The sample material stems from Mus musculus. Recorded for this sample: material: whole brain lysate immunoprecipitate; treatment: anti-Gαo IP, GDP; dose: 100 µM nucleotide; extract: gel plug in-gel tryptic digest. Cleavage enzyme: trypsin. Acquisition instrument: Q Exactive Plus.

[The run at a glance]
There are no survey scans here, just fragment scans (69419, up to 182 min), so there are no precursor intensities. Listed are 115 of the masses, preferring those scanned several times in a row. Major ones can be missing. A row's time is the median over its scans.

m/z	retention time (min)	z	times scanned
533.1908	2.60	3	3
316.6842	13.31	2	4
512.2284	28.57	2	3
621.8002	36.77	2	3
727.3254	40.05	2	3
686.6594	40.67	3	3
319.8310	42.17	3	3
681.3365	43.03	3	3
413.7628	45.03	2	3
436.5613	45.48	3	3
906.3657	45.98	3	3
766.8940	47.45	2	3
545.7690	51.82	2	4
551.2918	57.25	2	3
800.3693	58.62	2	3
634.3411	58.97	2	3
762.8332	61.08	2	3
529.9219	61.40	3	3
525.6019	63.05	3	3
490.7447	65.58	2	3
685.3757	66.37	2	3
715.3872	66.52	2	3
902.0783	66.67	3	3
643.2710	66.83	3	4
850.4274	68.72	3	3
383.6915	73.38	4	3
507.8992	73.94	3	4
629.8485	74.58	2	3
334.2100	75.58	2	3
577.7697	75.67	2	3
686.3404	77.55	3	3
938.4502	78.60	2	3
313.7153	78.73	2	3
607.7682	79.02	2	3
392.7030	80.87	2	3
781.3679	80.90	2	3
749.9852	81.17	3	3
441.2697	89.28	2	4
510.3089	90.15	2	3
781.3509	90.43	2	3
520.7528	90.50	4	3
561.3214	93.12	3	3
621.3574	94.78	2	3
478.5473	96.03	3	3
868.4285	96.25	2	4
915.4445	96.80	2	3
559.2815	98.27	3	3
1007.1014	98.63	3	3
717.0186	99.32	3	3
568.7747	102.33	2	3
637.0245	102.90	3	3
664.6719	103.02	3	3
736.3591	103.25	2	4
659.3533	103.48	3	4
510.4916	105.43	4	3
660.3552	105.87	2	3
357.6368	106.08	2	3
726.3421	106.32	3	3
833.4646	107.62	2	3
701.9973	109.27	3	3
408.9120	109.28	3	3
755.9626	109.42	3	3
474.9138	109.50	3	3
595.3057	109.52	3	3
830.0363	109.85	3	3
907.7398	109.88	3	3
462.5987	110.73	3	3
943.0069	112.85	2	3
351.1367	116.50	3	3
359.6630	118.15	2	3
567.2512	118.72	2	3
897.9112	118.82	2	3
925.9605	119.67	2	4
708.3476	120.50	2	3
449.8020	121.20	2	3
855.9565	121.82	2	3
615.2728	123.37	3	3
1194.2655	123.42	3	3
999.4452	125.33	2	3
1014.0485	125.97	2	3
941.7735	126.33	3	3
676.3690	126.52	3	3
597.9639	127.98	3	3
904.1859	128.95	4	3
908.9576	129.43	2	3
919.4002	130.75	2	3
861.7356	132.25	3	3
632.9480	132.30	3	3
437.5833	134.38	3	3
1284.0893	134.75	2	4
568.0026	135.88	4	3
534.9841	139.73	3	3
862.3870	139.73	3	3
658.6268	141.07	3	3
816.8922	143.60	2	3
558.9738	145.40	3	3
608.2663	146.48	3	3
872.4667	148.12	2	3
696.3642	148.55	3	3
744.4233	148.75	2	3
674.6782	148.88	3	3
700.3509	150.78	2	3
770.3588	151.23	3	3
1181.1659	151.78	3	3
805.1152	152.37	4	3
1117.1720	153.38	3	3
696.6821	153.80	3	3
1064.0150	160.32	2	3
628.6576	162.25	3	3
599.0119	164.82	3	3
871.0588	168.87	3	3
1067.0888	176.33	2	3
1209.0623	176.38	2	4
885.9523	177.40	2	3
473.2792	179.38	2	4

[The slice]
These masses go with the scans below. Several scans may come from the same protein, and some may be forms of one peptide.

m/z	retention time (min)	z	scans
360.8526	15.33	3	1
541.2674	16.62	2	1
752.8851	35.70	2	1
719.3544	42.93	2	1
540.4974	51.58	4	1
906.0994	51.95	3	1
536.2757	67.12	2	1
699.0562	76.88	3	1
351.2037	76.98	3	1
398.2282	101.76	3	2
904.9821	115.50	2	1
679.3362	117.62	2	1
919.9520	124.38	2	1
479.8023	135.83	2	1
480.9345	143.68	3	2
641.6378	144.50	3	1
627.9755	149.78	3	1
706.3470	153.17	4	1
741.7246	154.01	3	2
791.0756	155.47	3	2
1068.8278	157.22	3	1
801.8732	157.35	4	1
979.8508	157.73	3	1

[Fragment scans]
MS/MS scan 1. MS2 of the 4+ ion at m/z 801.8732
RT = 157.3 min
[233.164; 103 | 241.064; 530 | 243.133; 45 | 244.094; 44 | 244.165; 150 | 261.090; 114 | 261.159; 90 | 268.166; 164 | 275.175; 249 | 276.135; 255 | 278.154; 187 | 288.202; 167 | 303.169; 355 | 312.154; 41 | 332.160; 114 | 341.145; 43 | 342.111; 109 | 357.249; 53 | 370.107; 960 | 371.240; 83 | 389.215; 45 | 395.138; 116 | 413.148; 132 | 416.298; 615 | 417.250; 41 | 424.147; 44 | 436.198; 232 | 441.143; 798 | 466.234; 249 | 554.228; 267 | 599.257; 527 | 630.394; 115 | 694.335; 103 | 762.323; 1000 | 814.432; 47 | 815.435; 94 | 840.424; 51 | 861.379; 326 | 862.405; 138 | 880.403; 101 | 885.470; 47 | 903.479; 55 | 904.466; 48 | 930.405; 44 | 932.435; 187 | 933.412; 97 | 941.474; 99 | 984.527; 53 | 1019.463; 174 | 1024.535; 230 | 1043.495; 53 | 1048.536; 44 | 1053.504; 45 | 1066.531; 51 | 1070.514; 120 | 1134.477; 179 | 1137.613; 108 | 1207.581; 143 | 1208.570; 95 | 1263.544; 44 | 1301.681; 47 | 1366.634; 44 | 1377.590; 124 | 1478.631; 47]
Interpreted peaks:
mz,ion
436.198,y3
599.257,y4
762.323,y5
861.379,y6
932.435,y7
1019.463,y8
1134.477,y9
1263.544,y10
1377.590,y11
1478.631,y12
903.479,b10
1066.531,b11
268.166,b3-H2O
814.432,b9-H2O
885.470,b10-H2O
1048.536,b11-H2O
Peptide candidates:
#1 LTAVTSASTAYMELSSLTNEDSAVYYC[+57.0215]TR, probability 0.90

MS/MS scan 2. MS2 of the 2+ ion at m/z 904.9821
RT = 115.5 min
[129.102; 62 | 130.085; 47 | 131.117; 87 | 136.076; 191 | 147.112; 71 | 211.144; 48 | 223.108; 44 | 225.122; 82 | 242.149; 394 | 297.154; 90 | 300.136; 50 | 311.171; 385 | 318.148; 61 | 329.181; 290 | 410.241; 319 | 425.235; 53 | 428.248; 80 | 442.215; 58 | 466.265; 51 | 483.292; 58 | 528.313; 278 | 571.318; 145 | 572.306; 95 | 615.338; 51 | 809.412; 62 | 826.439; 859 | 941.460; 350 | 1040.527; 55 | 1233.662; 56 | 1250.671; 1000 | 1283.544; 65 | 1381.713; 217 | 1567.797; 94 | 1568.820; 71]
Interpreted peaks:
mz,ion
147.112,y1
528.313,y5
615.338,y6
826.439,y8
941.460,y9
1040.527,y10
1250.671,y12
1381.713,y13
1567.797,y15
242.149,b2
329.181,b3
428.248,b4
129.102,y1-H2O
130.085,y1-NH3
809.412,y8-NH3
225.122,b2-NH3
311.171,b3-H2O
410.241,b4-H2O
211.144,int(PL)
300.136,int(SVM-H2O)
318.148,int(SVM)
425.235,int(PLVD)
Peptide candidates:
#1 LQSVMPLVDPNSPVNAK, probability 0.99

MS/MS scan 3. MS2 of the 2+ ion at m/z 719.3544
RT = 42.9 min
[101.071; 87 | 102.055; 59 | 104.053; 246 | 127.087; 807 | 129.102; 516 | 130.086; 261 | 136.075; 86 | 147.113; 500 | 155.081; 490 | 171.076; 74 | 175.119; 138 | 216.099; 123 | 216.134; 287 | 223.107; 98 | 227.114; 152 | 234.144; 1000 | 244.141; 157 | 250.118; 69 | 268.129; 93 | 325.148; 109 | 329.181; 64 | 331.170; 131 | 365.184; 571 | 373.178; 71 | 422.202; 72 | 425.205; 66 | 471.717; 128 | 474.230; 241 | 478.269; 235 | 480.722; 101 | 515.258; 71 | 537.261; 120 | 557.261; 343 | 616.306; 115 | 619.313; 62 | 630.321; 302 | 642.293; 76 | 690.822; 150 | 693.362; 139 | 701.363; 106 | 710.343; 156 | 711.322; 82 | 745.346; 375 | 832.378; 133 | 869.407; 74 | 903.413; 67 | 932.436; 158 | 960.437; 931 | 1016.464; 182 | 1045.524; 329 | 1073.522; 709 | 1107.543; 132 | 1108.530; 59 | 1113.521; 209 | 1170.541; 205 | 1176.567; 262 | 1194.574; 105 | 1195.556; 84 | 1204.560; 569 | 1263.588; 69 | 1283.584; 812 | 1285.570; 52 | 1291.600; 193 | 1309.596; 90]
Interpreted peaks:
mz,ion
147.113,y1
234.144,y2
365.184,y3
478.269,y4
693.362,y6
1107.543,y10
1194.574,y11
244.141,b2
331.170,b3
515.258,b5
616.306,b6
745.346,b7
373.178,b7^2
832.378,b8
960.437,b9
480.722,b9^2
1073.522,b10
537.261,b10^2
1204.560,b11
1291.600,b12
129.102,y1-H2O
130.086,y1-NH3
216.134,y2-H2O
1176.567,y11-H2O
227.114,b2-NH3
471.717,b9-H2O^2
932.436,a9
1045.524,a10
710.343,parent-H2O^2
216.099,int(SQ)
329.181,int(SQL)
101.071,Q immonium
102.055,E immonium
104.053,M immonium
Peptide candidates:
#1 SRSPSTESQLMSK, probability 0.99

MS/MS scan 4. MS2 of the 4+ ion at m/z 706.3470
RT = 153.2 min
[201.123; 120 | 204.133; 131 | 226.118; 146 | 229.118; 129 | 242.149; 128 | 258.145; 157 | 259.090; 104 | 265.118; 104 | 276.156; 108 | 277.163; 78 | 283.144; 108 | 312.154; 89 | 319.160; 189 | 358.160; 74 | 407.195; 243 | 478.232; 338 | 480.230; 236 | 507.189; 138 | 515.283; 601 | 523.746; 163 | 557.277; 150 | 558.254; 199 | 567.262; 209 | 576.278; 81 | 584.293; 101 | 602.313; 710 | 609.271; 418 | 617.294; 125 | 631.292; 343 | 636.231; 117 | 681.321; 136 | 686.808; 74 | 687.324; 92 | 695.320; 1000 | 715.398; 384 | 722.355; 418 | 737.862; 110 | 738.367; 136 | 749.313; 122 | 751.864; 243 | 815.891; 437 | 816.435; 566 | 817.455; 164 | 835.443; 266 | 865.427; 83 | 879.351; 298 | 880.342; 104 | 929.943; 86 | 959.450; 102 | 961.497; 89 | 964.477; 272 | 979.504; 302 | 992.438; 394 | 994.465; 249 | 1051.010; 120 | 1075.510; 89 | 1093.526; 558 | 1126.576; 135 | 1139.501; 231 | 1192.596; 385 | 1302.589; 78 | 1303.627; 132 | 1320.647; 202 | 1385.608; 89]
Interpreted peaks:
mz,ion
276.156,y2
407.195,y3
478.232,y4
609.271,y5
722.355,y6
835.443,y7
964.477,y8
1093.526,y9
1192.596,y10
1320.647,y11
557.277,b4
959.450,b8
480.230,b8^2
523.746,b9^2
567.262,b10^2
631.292,b11^2
695.320,b12^2
751.864,b13^2
815.891,b14^2
865.427,b15^2
929.943,b16^2
994.465,b17^2
1051.010,b18^2
258.145,y2-H2O
1075.510,y9-H2O
1303.627,y11-NH3
558.254,b10-H2O^2
686.808,b12-NH3^2
201.123,int(SL)
229.118,int(VE)
242.149,int(QL)
259.090,int(EE)
358.160,int(VEE)
Peptide candidates:
#1 RREDSLSDSSQQLQVEELLMAMEK, probability 0.99

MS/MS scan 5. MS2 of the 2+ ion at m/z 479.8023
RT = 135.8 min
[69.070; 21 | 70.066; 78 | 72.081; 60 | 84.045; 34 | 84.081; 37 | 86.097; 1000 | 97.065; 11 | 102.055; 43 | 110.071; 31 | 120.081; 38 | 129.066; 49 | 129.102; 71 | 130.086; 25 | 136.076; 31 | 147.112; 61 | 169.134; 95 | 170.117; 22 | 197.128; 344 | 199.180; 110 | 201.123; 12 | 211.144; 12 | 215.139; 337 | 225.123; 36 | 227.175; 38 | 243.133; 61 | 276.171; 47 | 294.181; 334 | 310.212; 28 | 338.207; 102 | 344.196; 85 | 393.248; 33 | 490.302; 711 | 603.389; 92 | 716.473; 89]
Interpreted peaks:
mz,ion
147.112,y1
294.181,y2
393.248,y3
490.302,y4
603.389,y5
716.473,y6
243.133,b2
129.102,y1-H2O
130.086,y1-NH3
276.171,y2-H2O
225.123,b2-H2O
338.207,b3-H2O
102.055,a1
215.139,a2
169.134,int(PV-CO)
197.128,int(PV)
199.180,int(IL-CO)
211.144,int(IP)
227.175,int(IL)
310.212,int(IPV)
344.196,int(PVF)
70.066,P immonium
72.081,V immonium
84.045,E-H2O immonium
84.081,K-NH3 immonium
86.097,L/I immonium
120.081,F immonium
Peptide candidates:
#1 EILIPVFK, probability 0.99

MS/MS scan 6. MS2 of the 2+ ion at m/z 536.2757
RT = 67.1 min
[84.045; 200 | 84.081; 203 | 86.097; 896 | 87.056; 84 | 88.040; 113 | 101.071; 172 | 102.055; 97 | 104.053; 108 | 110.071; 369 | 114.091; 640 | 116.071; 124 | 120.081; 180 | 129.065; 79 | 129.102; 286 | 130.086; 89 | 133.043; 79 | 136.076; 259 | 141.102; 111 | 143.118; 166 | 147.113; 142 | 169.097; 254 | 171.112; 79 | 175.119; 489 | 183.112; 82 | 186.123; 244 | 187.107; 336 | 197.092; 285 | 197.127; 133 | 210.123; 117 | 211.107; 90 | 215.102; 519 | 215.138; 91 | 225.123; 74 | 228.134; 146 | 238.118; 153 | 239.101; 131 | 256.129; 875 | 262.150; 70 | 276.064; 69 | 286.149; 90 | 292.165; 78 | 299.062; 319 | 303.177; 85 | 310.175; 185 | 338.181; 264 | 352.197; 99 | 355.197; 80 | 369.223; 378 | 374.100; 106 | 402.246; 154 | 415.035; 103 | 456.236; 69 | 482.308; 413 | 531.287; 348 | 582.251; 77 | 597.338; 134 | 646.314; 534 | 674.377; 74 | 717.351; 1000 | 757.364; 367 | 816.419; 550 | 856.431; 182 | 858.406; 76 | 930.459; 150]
Interpreted peaks:
mz,ion
175.119,y1
303.177,y2
402.246,y3
531.287,y4
646.314,y5
717.351,y6
816.419,y7
930.459,y8
256.129,b2
355.197,b3
286.149,y2-NH3
238.118,b2-H2O
239.101,b2-NH3
114.091,a1
228.134,a2
84.045,E-H2O immonium
87.056,N immonium
88.040,D immonium
101.071,Q immonium
102.055,E immonium
Peptide candidates:
#1 [+42.0106]-VNVADEVQR, probability 0.80

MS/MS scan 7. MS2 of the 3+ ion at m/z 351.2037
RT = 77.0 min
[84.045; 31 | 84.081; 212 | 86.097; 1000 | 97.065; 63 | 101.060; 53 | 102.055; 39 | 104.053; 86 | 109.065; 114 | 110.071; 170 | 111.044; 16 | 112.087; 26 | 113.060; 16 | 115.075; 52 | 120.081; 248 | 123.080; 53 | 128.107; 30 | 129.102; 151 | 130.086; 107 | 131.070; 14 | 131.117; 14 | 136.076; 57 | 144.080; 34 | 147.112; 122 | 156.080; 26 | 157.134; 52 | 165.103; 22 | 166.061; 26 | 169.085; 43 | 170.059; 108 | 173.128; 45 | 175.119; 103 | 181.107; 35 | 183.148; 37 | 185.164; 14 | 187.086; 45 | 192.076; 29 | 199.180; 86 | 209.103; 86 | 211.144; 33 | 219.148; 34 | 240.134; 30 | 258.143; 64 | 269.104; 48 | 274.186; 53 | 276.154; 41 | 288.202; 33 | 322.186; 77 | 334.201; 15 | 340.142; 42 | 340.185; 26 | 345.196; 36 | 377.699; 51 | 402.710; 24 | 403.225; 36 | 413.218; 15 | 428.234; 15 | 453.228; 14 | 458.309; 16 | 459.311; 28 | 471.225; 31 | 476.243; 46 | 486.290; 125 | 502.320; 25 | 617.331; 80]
Interpreted peaks:
mz,ion
147.112,y1
276.154,y2
486.290,y4
617.331,y5
377.699,y6^2
413.218,y7^2
129.102,y1-H2O
130.086,y1-NH3
258.143,y2-H2O
199.180,a2
345.196,parent-H2O^3
181.107,int(AH-CO)
183.148,int(PL-CO)
209.103,int(AH)
211.144,int(PL)
269.104,int(HM)
322.186,int(LAH)
340.142,int(AHM)
340.185,int(PLE)
453.228,int(LAHM)
471.225,int(MPLE)
84.045,E-H2O immonium
84.081,K-NH3 immonium
86.097,L/I immonium
102.055,E immonium
104.053,M immonium
110.071,H immonium
Peptide candidates:
#1 LLAHMPLEK, probability 0.99

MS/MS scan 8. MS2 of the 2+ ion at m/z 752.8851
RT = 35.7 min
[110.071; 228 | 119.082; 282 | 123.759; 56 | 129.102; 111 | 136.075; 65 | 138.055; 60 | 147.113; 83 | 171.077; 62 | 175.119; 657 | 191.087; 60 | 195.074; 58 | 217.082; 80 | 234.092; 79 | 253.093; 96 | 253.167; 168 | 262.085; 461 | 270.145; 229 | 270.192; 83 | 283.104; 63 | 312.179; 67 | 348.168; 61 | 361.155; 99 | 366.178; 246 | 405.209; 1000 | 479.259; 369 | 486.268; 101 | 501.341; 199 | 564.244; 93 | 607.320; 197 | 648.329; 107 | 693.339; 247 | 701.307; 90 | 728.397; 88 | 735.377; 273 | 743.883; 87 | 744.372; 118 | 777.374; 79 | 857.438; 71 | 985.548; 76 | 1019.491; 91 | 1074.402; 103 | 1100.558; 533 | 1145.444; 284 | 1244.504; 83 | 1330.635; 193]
Interpreted peaks:
mz,ion
175.119,y1
405.209,y3
648.329,y5
777.374,y6
1019.491,y8
270.192,b2
486.268,b4
728.397,b6
857.438,b7
1100.558,b9
1330.635,b11
253.167,b2-NH3
743.883,parent-H2O^2
744.372,parent-NH3^2
217.082,int(SE)
Peptide candidates:
#1 LRSELEEKDTER, probability 0.99

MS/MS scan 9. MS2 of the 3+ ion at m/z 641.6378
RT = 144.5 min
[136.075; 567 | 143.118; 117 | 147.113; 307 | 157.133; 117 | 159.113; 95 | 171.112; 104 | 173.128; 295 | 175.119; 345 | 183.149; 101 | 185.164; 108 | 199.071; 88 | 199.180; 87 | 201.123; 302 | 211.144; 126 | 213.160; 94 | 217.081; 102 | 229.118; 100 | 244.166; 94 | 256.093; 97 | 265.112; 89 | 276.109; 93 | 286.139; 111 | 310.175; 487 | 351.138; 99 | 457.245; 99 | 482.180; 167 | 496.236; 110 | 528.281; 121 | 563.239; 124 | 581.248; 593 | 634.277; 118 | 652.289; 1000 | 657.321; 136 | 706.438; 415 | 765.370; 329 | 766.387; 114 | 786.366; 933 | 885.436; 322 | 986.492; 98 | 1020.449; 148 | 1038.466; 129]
Interpreted peaks:
mz,ion
147.113,y1
310.175,y2
457.245,y3
528.281,y4
657.321,y5
786.366,y6
885.436,y7
986.492,y8
351.138,b3
482.180,b4
581.248,b5
652.289,b6
765.370,b7
1038.466,b10
276.109,b2-H2O
563.239,b5-H2O
634.277,b6-H2O
1020.449,b10-H2O
143.118,int(VA-CO)
171.112,int(VA)
173.128,int(TV-CO)
199.071,int(DT-H2O)
201.123,int(TV)
217.081,int(DT)
229.118,int(VE)
286.139,int(LGD)
136.075,Y immonium
Peptide candidates:
#1 [+42.0106]-NHGMVALGDTVEEAFYK, probability 0.90

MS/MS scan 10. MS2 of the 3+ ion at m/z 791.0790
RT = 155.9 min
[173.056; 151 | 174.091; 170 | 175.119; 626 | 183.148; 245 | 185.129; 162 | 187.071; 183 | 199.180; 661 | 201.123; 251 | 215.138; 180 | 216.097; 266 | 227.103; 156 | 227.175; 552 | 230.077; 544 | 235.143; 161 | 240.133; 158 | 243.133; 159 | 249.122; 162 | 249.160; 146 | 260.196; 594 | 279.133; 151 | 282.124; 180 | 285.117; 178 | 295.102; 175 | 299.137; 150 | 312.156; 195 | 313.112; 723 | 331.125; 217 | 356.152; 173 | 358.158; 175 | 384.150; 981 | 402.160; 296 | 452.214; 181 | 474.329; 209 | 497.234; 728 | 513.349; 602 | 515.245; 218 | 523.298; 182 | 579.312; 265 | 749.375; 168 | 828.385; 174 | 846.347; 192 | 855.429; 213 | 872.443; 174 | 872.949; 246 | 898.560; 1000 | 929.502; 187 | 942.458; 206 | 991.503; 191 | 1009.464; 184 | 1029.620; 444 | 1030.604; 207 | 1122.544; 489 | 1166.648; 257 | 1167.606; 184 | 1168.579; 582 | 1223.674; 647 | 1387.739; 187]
Interpreted peaks:
mz,ion
260.196,y2
474.329,y4
898.560,y8
1166.648,y10
1223.674,y11
872.443,y16^2
173.056,b2
230.077,b3
331.125,b4
402.160,b5
515.245,b6
313.112,b4-H2O
384.150,b5-H2O
497.234,b6-H2O
185.129,int(AL)
199.180,int(LL-CO)
215.138,int(TL)
216.097,int(SQ)
227.175,int(LL)
872.949,y16^2 13C
Peptide candidates:
#1 DGGTALLAASQYGHMPVVETLLK, probability 0.99

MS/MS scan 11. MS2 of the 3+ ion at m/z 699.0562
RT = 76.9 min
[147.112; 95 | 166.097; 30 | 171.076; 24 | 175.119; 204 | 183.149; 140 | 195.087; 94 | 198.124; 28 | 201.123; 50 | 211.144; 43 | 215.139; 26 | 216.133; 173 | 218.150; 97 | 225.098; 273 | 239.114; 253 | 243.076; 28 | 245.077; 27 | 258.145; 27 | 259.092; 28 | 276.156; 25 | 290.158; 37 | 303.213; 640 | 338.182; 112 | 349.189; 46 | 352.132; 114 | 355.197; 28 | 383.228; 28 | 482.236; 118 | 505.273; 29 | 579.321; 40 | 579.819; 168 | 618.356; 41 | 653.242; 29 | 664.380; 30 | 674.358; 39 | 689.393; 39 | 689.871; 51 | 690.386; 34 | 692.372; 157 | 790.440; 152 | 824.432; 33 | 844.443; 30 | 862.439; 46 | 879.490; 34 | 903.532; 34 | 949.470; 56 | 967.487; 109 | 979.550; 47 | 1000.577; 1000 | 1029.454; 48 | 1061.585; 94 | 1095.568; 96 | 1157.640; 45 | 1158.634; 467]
Interpreted peaks:
mz,ion
175.119,y1
303.213,y2
505.273,y4
618.356,y5
689.393,y6
790.440,y7
903.532,y8
1000.577,y9
879.490,y17^2
979.550,y19^2
225.098,b2
338.182,b3
482.236,b5
692.372,b7
967.487,b10
1095.568,b11
674.358,b7-H2O
862.439,b9-H2O
949.470,b10-H2O
664.380,a7
183.149,int(PI-CO)
198.124,int(SK-H2O)
201.123,int(SI)
211.144,int(PI)
215.139,int(LT)
216.133,int(SK)
258.145,int(ISG)
355.197,int(ISGP)
383.228,int(PLTA)
Peptide candidates:
#1 HSISGPISTSKPLTALSDKR, probability 0.99

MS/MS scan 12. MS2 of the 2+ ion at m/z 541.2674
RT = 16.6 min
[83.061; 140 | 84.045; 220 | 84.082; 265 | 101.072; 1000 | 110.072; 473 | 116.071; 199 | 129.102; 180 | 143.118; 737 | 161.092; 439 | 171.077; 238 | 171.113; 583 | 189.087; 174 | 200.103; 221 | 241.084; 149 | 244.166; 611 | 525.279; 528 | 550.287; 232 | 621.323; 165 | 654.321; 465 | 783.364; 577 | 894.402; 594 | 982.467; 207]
Interpreted peaks:
mz,ion
244.166,y2
525.279,y5
654.321,y6
783.364,y7
982.467,y9
171.113,b2
129.102,y1-H2O
894.402,y8-NH3
143.118,a2
200.103,int(AQ)
84.045,E-H2O immonium
84.082,K-NH3 immonium
101.072,Q immonium
110.072,H immonium
Peptide candidates:
#1 VAQEQ[+0.9840]GSHPK, probability 0.99

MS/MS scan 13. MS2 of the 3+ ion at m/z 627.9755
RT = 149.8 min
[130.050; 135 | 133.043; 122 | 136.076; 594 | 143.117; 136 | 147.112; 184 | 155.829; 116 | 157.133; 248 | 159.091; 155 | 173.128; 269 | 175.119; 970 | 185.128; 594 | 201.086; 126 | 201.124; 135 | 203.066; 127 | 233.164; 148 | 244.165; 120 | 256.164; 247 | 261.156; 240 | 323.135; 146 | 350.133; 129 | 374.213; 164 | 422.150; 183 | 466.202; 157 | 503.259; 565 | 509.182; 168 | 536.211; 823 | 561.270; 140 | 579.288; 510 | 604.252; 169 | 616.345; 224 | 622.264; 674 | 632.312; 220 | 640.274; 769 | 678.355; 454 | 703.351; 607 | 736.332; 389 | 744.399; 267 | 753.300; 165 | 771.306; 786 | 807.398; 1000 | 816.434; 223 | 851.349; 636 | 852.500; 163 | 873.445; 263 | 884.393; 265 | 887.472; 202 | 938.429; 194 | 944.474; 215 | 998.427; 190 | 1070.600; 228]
Interpreted peaks:
mz,ion
175.119,y1
374.213,y3
503.259,y4
616.345,y5
744.399,y6
873.445,y7
944.474,y8
466.202,b4
579.288,b5
678.355,b6
807.398,b7
938.429,b8
561.270,b5-H2O
Peptide candidates:
#1 [+42.0106]-HSQALVEMAEQLEQAR, probability 0.75

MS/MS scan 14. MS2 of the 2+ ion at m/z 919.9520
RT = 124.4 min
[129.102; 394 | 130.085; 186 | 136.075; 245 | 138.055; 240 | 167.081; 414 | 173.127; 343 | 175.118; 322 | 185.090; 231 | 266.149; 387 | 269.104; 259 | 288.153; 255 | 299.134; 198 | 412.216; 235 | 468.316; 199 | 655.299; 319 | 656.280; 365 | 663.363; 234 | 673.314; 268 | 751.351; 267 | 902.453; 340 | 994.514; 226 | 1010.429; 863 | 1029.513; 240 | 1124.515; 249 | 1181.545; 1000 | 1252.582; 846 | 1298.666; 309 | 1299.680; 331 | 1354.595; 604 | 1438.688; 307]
Interpreted peaks: no assignments
Peptide candidates: none found

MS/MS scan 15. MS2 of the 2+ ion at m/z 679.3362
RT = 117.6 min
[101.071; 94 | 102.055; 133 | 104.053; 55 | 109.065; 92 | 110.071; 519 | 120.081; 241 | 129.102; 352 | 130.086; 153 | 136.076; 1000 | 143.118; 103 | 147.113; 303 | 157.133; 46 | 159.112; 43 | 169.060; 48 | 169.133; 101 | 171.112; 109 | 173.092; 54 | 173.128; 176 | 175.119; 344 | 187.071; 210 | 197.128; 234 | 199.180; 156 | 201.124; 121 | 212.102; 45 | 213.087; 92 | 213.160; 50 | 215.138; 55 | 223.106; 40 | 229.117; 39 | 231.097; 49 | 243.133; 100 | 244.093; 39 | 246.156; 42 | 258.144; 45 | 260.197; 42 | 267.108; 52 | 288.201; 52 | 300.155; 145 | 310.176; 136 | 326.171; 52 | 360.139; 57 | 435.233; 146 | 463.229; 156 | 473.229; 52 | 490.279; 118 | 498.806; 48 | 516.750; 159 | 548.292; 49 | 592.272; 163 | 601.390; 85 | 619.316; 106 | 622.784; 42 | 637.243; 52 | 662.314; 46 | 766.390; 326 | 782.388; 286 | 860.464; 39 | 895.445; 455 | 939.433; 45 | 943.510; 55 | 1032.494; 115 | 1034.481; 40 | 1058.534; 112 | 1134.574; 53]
Interpreted peaks:
mz,ion
175.119,y1
490.279,y4
619.316,y5
766.390,y6
1032.494,y8
516.750,y8^2
197.128,b2
326.171,b3
463.229,b4
592.272,b5
169.133,a2
435.233,a4
102.055,E immonium
104.053,M immonium
110.071,H immonium
120.081,F immonium
Peptide candidates:
#1 [+26.0157]-LGEHEFEALMR, probability 0.60

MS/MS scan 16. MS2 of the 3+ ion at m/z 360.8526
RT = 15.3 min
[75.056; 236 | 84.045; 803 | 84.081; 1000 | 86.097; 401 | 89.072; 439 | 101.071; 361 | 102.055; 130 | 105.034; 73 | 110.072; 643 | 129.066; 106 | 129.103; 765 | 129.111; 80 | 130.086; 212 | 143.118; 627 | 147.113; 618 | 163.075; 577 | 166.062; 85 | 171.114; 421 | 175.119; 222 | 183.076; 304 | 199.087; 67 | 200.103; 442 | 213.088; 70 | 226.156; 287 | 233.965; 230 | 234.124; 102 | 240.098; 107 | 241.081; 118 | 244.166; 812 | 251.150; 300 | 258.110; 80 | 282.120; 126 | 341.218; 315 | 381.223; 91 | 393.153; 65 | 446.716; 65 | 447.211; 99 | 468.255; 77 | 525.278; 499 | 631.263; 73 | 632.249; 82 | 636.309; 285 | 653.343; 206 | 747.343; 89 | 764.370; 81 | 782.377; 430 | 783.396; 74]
Relative to scan 12, this peptide measures about 0.98 Da lighter. Recurring here: that scan's b2, y2 and y5. Moved by the same mass: scan 12's y6 to 653.343, y7 to 782.377.
Interpreted peaks:
mz,ion
147.113,y1
244.166,y2
381.223,y3
468.255,y4
525.278,y5
653.343,y6
782.377,y7
171.114,b2
129.103,y1-H2O
130.086,y1-NH3
226.156,y2-H2O
636.309,y6-NH3
764.370,y7-H2O
446.716,y8-H2O^2
447.211,y8-NH3^2
143.118,a2
282.120,int(GSH)
84.045,E-H2O immonium
84.081,K-NH3 immonium
101.071,Q immonium
102.055,E immonium
110.072,H immonium
Peptide candidates:
#1 VAQEQGSHPK, probability 0.99

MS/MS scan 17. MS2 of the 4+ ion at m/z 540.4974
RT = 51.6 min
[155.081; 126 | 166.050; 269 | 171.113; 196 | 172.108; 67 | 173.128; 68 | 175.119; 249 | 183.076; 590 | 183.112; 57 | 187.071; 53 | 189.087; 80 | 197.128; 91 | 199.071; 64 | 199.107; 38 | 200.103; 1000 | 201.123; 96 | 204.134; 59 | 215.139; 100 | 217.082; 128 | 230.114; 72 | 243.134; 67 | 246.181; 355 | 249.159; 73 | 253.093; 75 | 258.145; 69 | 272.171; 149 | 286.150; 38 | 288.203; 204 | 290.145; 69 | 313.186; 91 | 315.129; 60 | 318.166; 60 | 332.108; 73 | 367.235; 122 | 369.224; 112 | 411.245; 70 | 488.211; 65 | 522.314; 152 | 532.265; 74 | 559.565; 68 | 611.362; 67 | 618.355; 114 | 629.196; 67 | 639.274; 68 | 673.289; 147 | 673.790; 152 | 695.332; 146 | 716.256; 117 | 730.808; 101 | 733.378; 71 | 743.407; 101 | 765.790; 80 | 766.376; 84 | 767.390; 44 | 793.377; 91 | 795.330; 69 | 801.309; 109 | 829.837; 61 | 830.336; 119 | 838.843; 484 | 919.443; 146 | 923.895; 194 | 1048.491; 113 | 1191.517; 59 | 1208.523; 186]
Interpreted peaks:
mz,ion
246.181,y2
618.355,y5
733.378,y6
919.443,y8
1048.491,y9
1208.523,y10
673.289,y11^2
730.808,y12^2
795.330,y13^2
838.843,y14^2
559.565,y14^3
923.895,y16^2
200.103,b2
313.186,b3
829.837,y14-H2O^2
830.336,y14-NH3^2
183.076,b2-NH3
172.108,a2
171.113,int(LG)
173.128,int(IS-CO)
183.112,int(IS-H2O)
187.071,int(EG)
189.087,int(SE-CO)
199.071,int(SE-H2O)
201.123,int(IS)
217.082,int(SE)
253.093,int(DH)
258.145,int(GIS)
332.108,int(SED)
488.211,int(EDRS)
673.790,y11^2 13C
Peptide candidates:
#1 AQLGISEDHC[+57.0215]EGEDRSEVK, probability 0.99

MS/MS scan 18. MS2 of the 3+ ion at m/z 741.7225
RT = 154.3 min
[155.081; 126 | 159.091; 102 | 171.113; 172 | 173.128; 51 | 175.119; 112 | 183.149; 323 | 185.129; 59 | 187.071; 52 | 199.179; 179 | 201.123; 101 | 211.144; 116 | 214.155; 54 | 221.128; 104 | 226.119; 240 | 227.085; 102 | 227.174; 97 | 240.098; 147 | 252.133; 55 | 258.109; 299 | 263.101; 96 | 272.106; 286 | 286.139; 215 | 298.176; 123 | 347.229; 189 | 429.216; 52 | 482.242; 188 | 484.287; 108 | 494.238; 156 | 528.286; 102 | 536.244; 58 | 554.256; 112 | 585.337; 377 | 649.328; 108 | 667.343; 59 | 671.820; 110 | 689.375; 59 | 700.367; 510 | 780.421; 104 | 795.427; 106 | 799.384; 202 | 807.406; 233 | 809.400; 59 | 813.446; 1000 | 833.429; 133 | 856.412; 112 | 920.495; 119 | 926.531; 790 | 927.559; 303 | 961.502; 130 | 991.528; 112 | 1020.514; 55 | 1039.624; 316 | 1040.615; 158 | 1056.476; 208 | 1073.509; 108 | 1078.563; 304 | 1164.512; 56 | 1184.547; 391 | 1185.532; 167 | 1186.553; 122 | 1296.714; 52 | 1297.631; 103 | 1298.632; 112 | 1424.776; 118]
Interpreted peaks:
mz,ion
347.229,y3
484.287,y4
585.337,y5
700.367,y6
813.446,y7
926.531,y8
1039.624,y9
1296.714,y11
1424.776,y13
272.106,b2
482.242,b4
799.384,b7
856.412,b8
1056.476,b10
1184.547,b11
1297.631,b12
649.328,b12^2
795.427,y7-H2O
173.128,int(IS-CO)
183.149,int(PI-CO)
199.179,int(LL-CO)
201.123,int(IS)
211.144,int(PI)
227.174,int(LL)
240.098,int(EQ-H2O)
258.109,int(EQ)
298.176,int(PIS)
429.216,int(PISM)
528.286,int(PISMV)
1298.632,b12 13C
Peptide candidates:
#1 C[+39.9949]KPISMVGAEQLLLDTHSLK, probability 0.75

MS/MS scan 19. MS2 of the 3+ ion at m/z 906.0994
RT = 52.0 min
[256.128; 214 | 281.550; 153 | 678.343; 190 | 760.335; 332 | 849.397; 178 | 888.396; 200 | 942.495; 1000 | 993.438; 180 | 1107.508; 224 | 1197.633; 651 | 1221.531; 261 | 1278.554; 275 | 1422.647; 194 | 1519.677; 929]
Interpreted peaks:
mz,ion
678.343,y6
849.397,y8
1107.508,y12
1221.531,y14
1278.554,y15
1422.647,y17
1519.677,y18
760.335,y18^2
942.495,b9
1197.633,b12
256.128,int(PGT)
Peptide candidates:
#1 KSTGQLNVNPGTPGSGGGGGGSGNTTTAER, probability 0.90

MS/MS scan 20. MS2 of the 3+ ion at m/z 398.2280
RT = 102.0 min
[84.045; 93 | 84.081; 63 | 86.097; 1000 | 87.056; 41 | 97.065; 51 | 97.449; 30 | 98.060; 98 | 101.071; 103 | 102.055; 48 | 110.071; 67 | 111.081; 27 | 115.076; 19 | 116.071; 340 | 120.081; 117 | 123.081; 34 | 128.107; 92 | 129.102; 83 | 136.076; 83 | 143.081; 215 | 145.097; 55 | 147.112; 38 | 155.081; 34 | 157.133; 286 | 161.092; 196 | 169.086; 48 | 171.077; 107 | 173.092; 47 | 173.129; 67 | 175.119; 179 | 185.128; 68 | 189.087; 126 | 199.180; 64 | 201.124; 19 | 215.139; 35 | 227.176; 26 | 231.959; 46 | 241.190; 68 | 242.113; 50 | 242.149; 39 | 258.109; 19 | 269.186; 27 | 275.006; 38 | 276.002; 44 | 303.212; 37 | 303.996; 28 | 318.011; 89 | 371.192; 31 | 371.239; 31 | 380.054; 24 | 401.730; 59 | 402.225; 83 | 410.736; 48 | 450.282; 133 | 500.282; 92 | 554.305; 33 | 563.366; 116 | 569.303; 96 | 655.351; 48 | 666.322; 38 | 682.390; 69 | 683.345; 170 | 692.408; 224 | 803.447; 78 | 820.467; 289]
Interpreted peaks:
mz,ion
175.119,y1
692.408,y6
189.087,b2
171.077,b2-H2O
242.113,b3-H2O
161.092,a2
84.045,Q-NH3 immonium
86.097,L/I immonium
101.071,Q immonium
120.081,F immonium
Peptide candidates:
#1 TSAQLFVTGIR, probability 0.85
#2 TSALQFVTGIR, probability 0.05
These differ by one swap of neighbours.

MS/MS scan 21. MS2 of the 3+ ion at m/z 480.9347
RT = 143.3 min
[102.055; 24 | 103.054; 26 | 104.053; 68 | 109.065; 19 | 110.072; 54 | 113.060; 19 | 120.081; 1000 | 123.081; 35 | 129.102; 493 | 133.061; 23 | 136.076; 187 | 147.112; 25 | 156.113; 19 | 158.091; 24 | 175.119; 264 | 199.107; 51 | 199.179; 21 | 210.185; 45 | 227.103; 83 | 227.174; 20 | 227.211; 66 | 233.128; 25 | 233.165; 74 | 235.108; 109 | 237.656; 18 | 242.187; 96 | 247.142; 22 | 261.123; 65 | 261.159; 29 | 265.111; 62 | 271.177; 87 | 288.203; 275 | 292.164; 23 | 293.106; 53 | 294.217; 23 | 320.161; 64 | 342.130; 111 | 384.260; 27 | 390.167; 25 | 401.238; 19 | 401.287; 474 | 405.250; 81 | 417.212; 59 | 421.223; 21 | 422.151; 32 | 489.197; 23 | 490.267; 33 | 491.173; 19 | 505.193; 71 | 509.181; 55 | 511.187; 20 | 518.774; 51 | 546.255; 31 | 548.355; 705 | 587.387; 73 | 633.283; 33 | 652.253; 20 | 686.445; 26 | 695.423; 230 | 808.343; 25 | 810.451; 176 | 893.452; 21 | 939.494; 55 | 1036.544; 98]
Interpreted peaks:
mz,ion
175.119,y1
288.203,y2
401.287,y3
548.355,y4
695.423,y5
810.451,y6
939.494,y7
1036.544,y8
518.774,y8^2
242.187,b2
405.250,b3
158.091,y1-NH3
271.177,y2-NH3
384.260,y3-NH3
199.107,int(PE-CO)
199.179,int(LL-CO)
227.103,int(PE)
227.174,int(LL)
233.128,int(YP-CO)
233.165,int(FL-CO)
261.123,int(YP)
261.159,int(FL)
292.164,int(KY)
342.130,int(PEN[+0.9840])
390.167,int(YPE)
489.197,int(PEN[+0.9840]F)
505.193,int(YPEN[+0.9840])
102.055,E immonium
120.081,F immonium
136.076,Y immonium
Peptide candidates:
#1 IKYPEN[+0.9840]FFLLR, probability 0.99

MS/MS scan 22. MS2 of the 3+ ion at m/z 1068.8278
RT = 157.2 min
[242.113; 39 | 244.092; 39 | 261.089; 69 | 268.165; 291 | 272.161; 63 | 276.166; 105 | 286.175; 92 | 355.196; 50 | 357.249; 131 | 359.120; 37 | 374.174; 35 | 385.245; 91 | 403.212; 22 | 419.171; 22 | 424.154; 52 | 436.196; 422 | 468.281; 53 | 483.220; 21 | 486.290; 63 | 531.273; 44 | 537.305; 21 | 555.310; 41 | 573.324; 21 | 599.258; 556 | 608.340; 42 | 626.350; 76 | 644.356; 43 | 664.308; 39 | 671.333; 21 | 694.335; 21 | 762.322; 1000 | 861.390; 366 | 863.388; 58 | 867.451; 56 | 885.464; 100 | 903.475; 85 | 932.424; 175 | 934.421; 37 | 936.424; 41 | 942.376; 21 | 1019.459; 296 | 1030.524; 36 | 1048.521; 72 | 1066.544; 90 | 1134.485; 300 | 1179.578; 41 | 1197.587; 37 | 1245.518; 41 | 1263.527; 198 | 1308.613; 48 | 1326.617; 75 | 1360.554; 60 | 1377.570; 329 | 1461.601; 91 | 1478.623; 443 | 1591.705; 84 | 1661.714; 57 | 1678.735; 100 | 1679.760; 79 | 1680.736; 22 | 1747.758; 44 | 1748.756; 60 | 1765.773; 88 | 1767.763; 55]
The same neutral mass as scan 1, in a different charge state and at about the same time. Shared peaks include that scan's y5, y6, y7, y8, y9, y10, y11 and y12.
Interpreted peaks:
mz,ion
276.166,y2
436.196,y3
599.258,y4
762.322,y5
861.390,y6
932.424,y7
1019.459,y8
1134.485,y9
1263.527,y10
1377.570,y11
1478.623,y12
1591.705,y13
1678.735,y14
1765.773,y15
286.175,b3
385.245,b4
486.290,b5
573.324,b6
644.356,b7
903.475,b10
1066.544,b11
1197.587,b12
1326.617,b13
419.171,y3-NH3
1245.518,y10-H2O
1360.554,y11-NH3
1461.601,y12-NH3
1661.714,y14-NH3
1747.758,y15-H2O
1748.756,y15-NH3
268.165,b3-H2O
468.281,b5-H2O
555.310,b6-H2O
626.350,b7-H2O
885.464,b10-H2O
1048.521,b11-H2O
1179.578,b12-H2O
1308.613,b13-H2O
357.249,a4
244.092,int(NE)
261.089,int(ME)
272.161,int(TAV)
359.120,int(NED)
374.174,int(MEL)
424.154,int(YME)
Peptide candidates:
#1 LTAVTSASTAYMELSSLTNEDSAVYYC[+57.0215]TR, probability 0.99

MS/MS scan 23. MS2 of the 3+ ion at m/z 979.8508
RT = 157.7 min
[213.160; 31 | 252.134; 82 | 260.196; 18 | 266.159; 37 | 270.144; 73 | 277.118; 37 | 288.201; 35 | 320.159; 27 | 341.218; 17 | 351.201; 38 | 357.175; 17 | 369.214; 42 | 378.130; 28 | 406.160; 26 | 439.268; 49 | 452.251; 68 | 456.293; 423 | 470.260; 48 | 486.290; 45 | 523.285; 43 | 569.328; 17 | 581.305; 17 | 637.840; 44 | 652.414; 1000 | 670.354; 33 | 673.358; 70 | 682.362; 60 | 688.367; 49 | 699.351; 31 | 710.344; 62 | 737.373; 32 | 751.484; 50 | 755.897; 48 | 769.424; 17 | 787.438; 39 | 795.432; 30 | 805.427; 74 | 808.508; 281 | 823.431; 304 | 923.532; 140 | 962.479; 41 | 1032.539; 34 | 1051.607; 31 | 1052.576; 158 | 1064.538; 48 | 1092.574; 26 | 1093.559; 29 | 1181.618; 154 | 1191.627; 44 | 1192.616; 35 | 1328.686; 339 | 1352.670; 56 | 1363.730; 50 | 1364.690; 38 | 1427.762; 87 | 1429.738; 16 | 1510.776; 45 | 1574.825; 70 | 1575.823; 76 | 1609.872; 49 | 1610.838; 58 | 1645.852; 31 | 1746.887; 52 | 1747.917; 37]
Interpreted peaks:
mz,ion
288.201,y2
456.293,y4
652.414,y6
751.484,y7
808.508,y8
923.532,y9
1052.576,y10
1181.618,y11
1328.686,y12
1427.762,y13
1574.825,y14
1645.852,y15
1746.887,y16
266.159,b2
581.305,b5
710.344,b6
823.431,b7
1092.574,b10
1191.627,b11
1363.730,b13
682.362,b13^2
1510.776,b14
755.897,b14^2
1609.872,b15
805.427,b15^2
439.268,y4-NH3
637.840,b12-H2O^2
673.358,b13-H2O^2
795.432,a7
252.134,int(PAT-H2O)
270.144,int(PAT)
277.118,int(FE)
320.159,int(TAF)
369.214,int(PATV)
406.160,int(FEE)
470.260,int(PATVT)
1575.823,y14 13C
Peptide candidates:
#1 HKSEVEIPATVTAFVFEEDGVPVPALR, probability 0.99

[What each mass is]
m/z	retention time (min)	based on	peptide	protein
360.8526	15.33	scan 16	VAQEQGSHPK	Myh14
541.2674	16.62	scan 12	VAQEQ[+0.9840]GSHPK	Myh14
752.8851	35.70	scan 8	LRSELEEKDTER	Specc1l
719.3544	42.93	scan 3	SRSPSTESQLMSK	Add2
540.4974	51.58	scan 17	AQLGISEDHC[+57.0215]EGEDRSEVK	Specc1l
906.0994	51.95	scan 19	KSTGQLNVNPGTPGSGGGGGGSGNTTTAER	Fry
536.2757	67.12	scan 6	[+42.0106]-VNVADEVQR (uncertain)	Add2, if the peptide is right
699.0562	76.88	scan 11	HSISGPISTSKPLTALSDKR	Specc1l
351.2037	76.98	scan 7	LLAHMPLEK	Fry
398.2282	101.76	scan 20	TSAQLFVTGIR	Ttn
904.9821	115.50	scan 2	LQSVMPLVDPNSPVNAK	Fry
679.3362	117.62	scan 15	[+26.0157]-LGEHEFEALMR (uncertain)	Add2, if the peptide is right
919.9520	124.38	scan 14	unlabelled	-
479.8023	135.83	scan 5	EILIPVFK	Acly
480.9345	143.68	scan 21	IKYPEN[+0.9840]FFLLR	Ppp1cb (or a close relative)
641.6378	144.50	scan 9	[+42.0106]-NHGMVALGDTVEEAFYK	Add2
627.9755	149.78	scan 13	[+42.0106]-HSQALVEMAEQLEQAR (uncertain)	Myh14, if the peptide is right
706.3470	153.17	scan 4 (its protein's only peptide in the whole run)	RREDSLSDSSQQLQVEELLMAMEK	Erc1 (rests on one peptide)
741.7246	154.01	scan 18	C[+39.9949]KPISMVGAEQLLLDTHSLK (uncertain)	Vps53, if the peptide is right
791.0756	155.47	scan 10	DGGTALLAASQYGHMPVVETLLK	Ankrd29
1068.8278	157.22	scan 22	LTAVTSASTAYMELSSLTNEDSAVYYC[+57.0215]TR	Ighv1-5
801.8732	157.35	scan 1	LTAVTSASTAYMELSSLTNEDSAVYYC[+57.0215]TR	Ighv1-5
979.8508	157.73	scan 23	HKSEVEIPATVTAFVFEEDGVPVPALR	Add2

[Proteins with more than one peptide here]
- Scans 2, 7 and 19: 3 peptides of Protein furry homolog (Fry, E9Q8I9). These scans cover residues 884-900, 1954-1983 and 2078-2086 of its 3020 residues.
- Scans 3, 9 and 23: 3 peptides of Beta-adducin (Add2, Q9QYB8). These scans cover residues 289-305, 394-420 and 528-540 of its 725 residues. Scans 6 and 15 may belong here too.
- Scans 8, 11 and 17: 3 peptides of Cytospin-A (Specc1l, Q2KN98). These scans cover residues 211-229, 673-684 and 887-906 of its 1118 residues.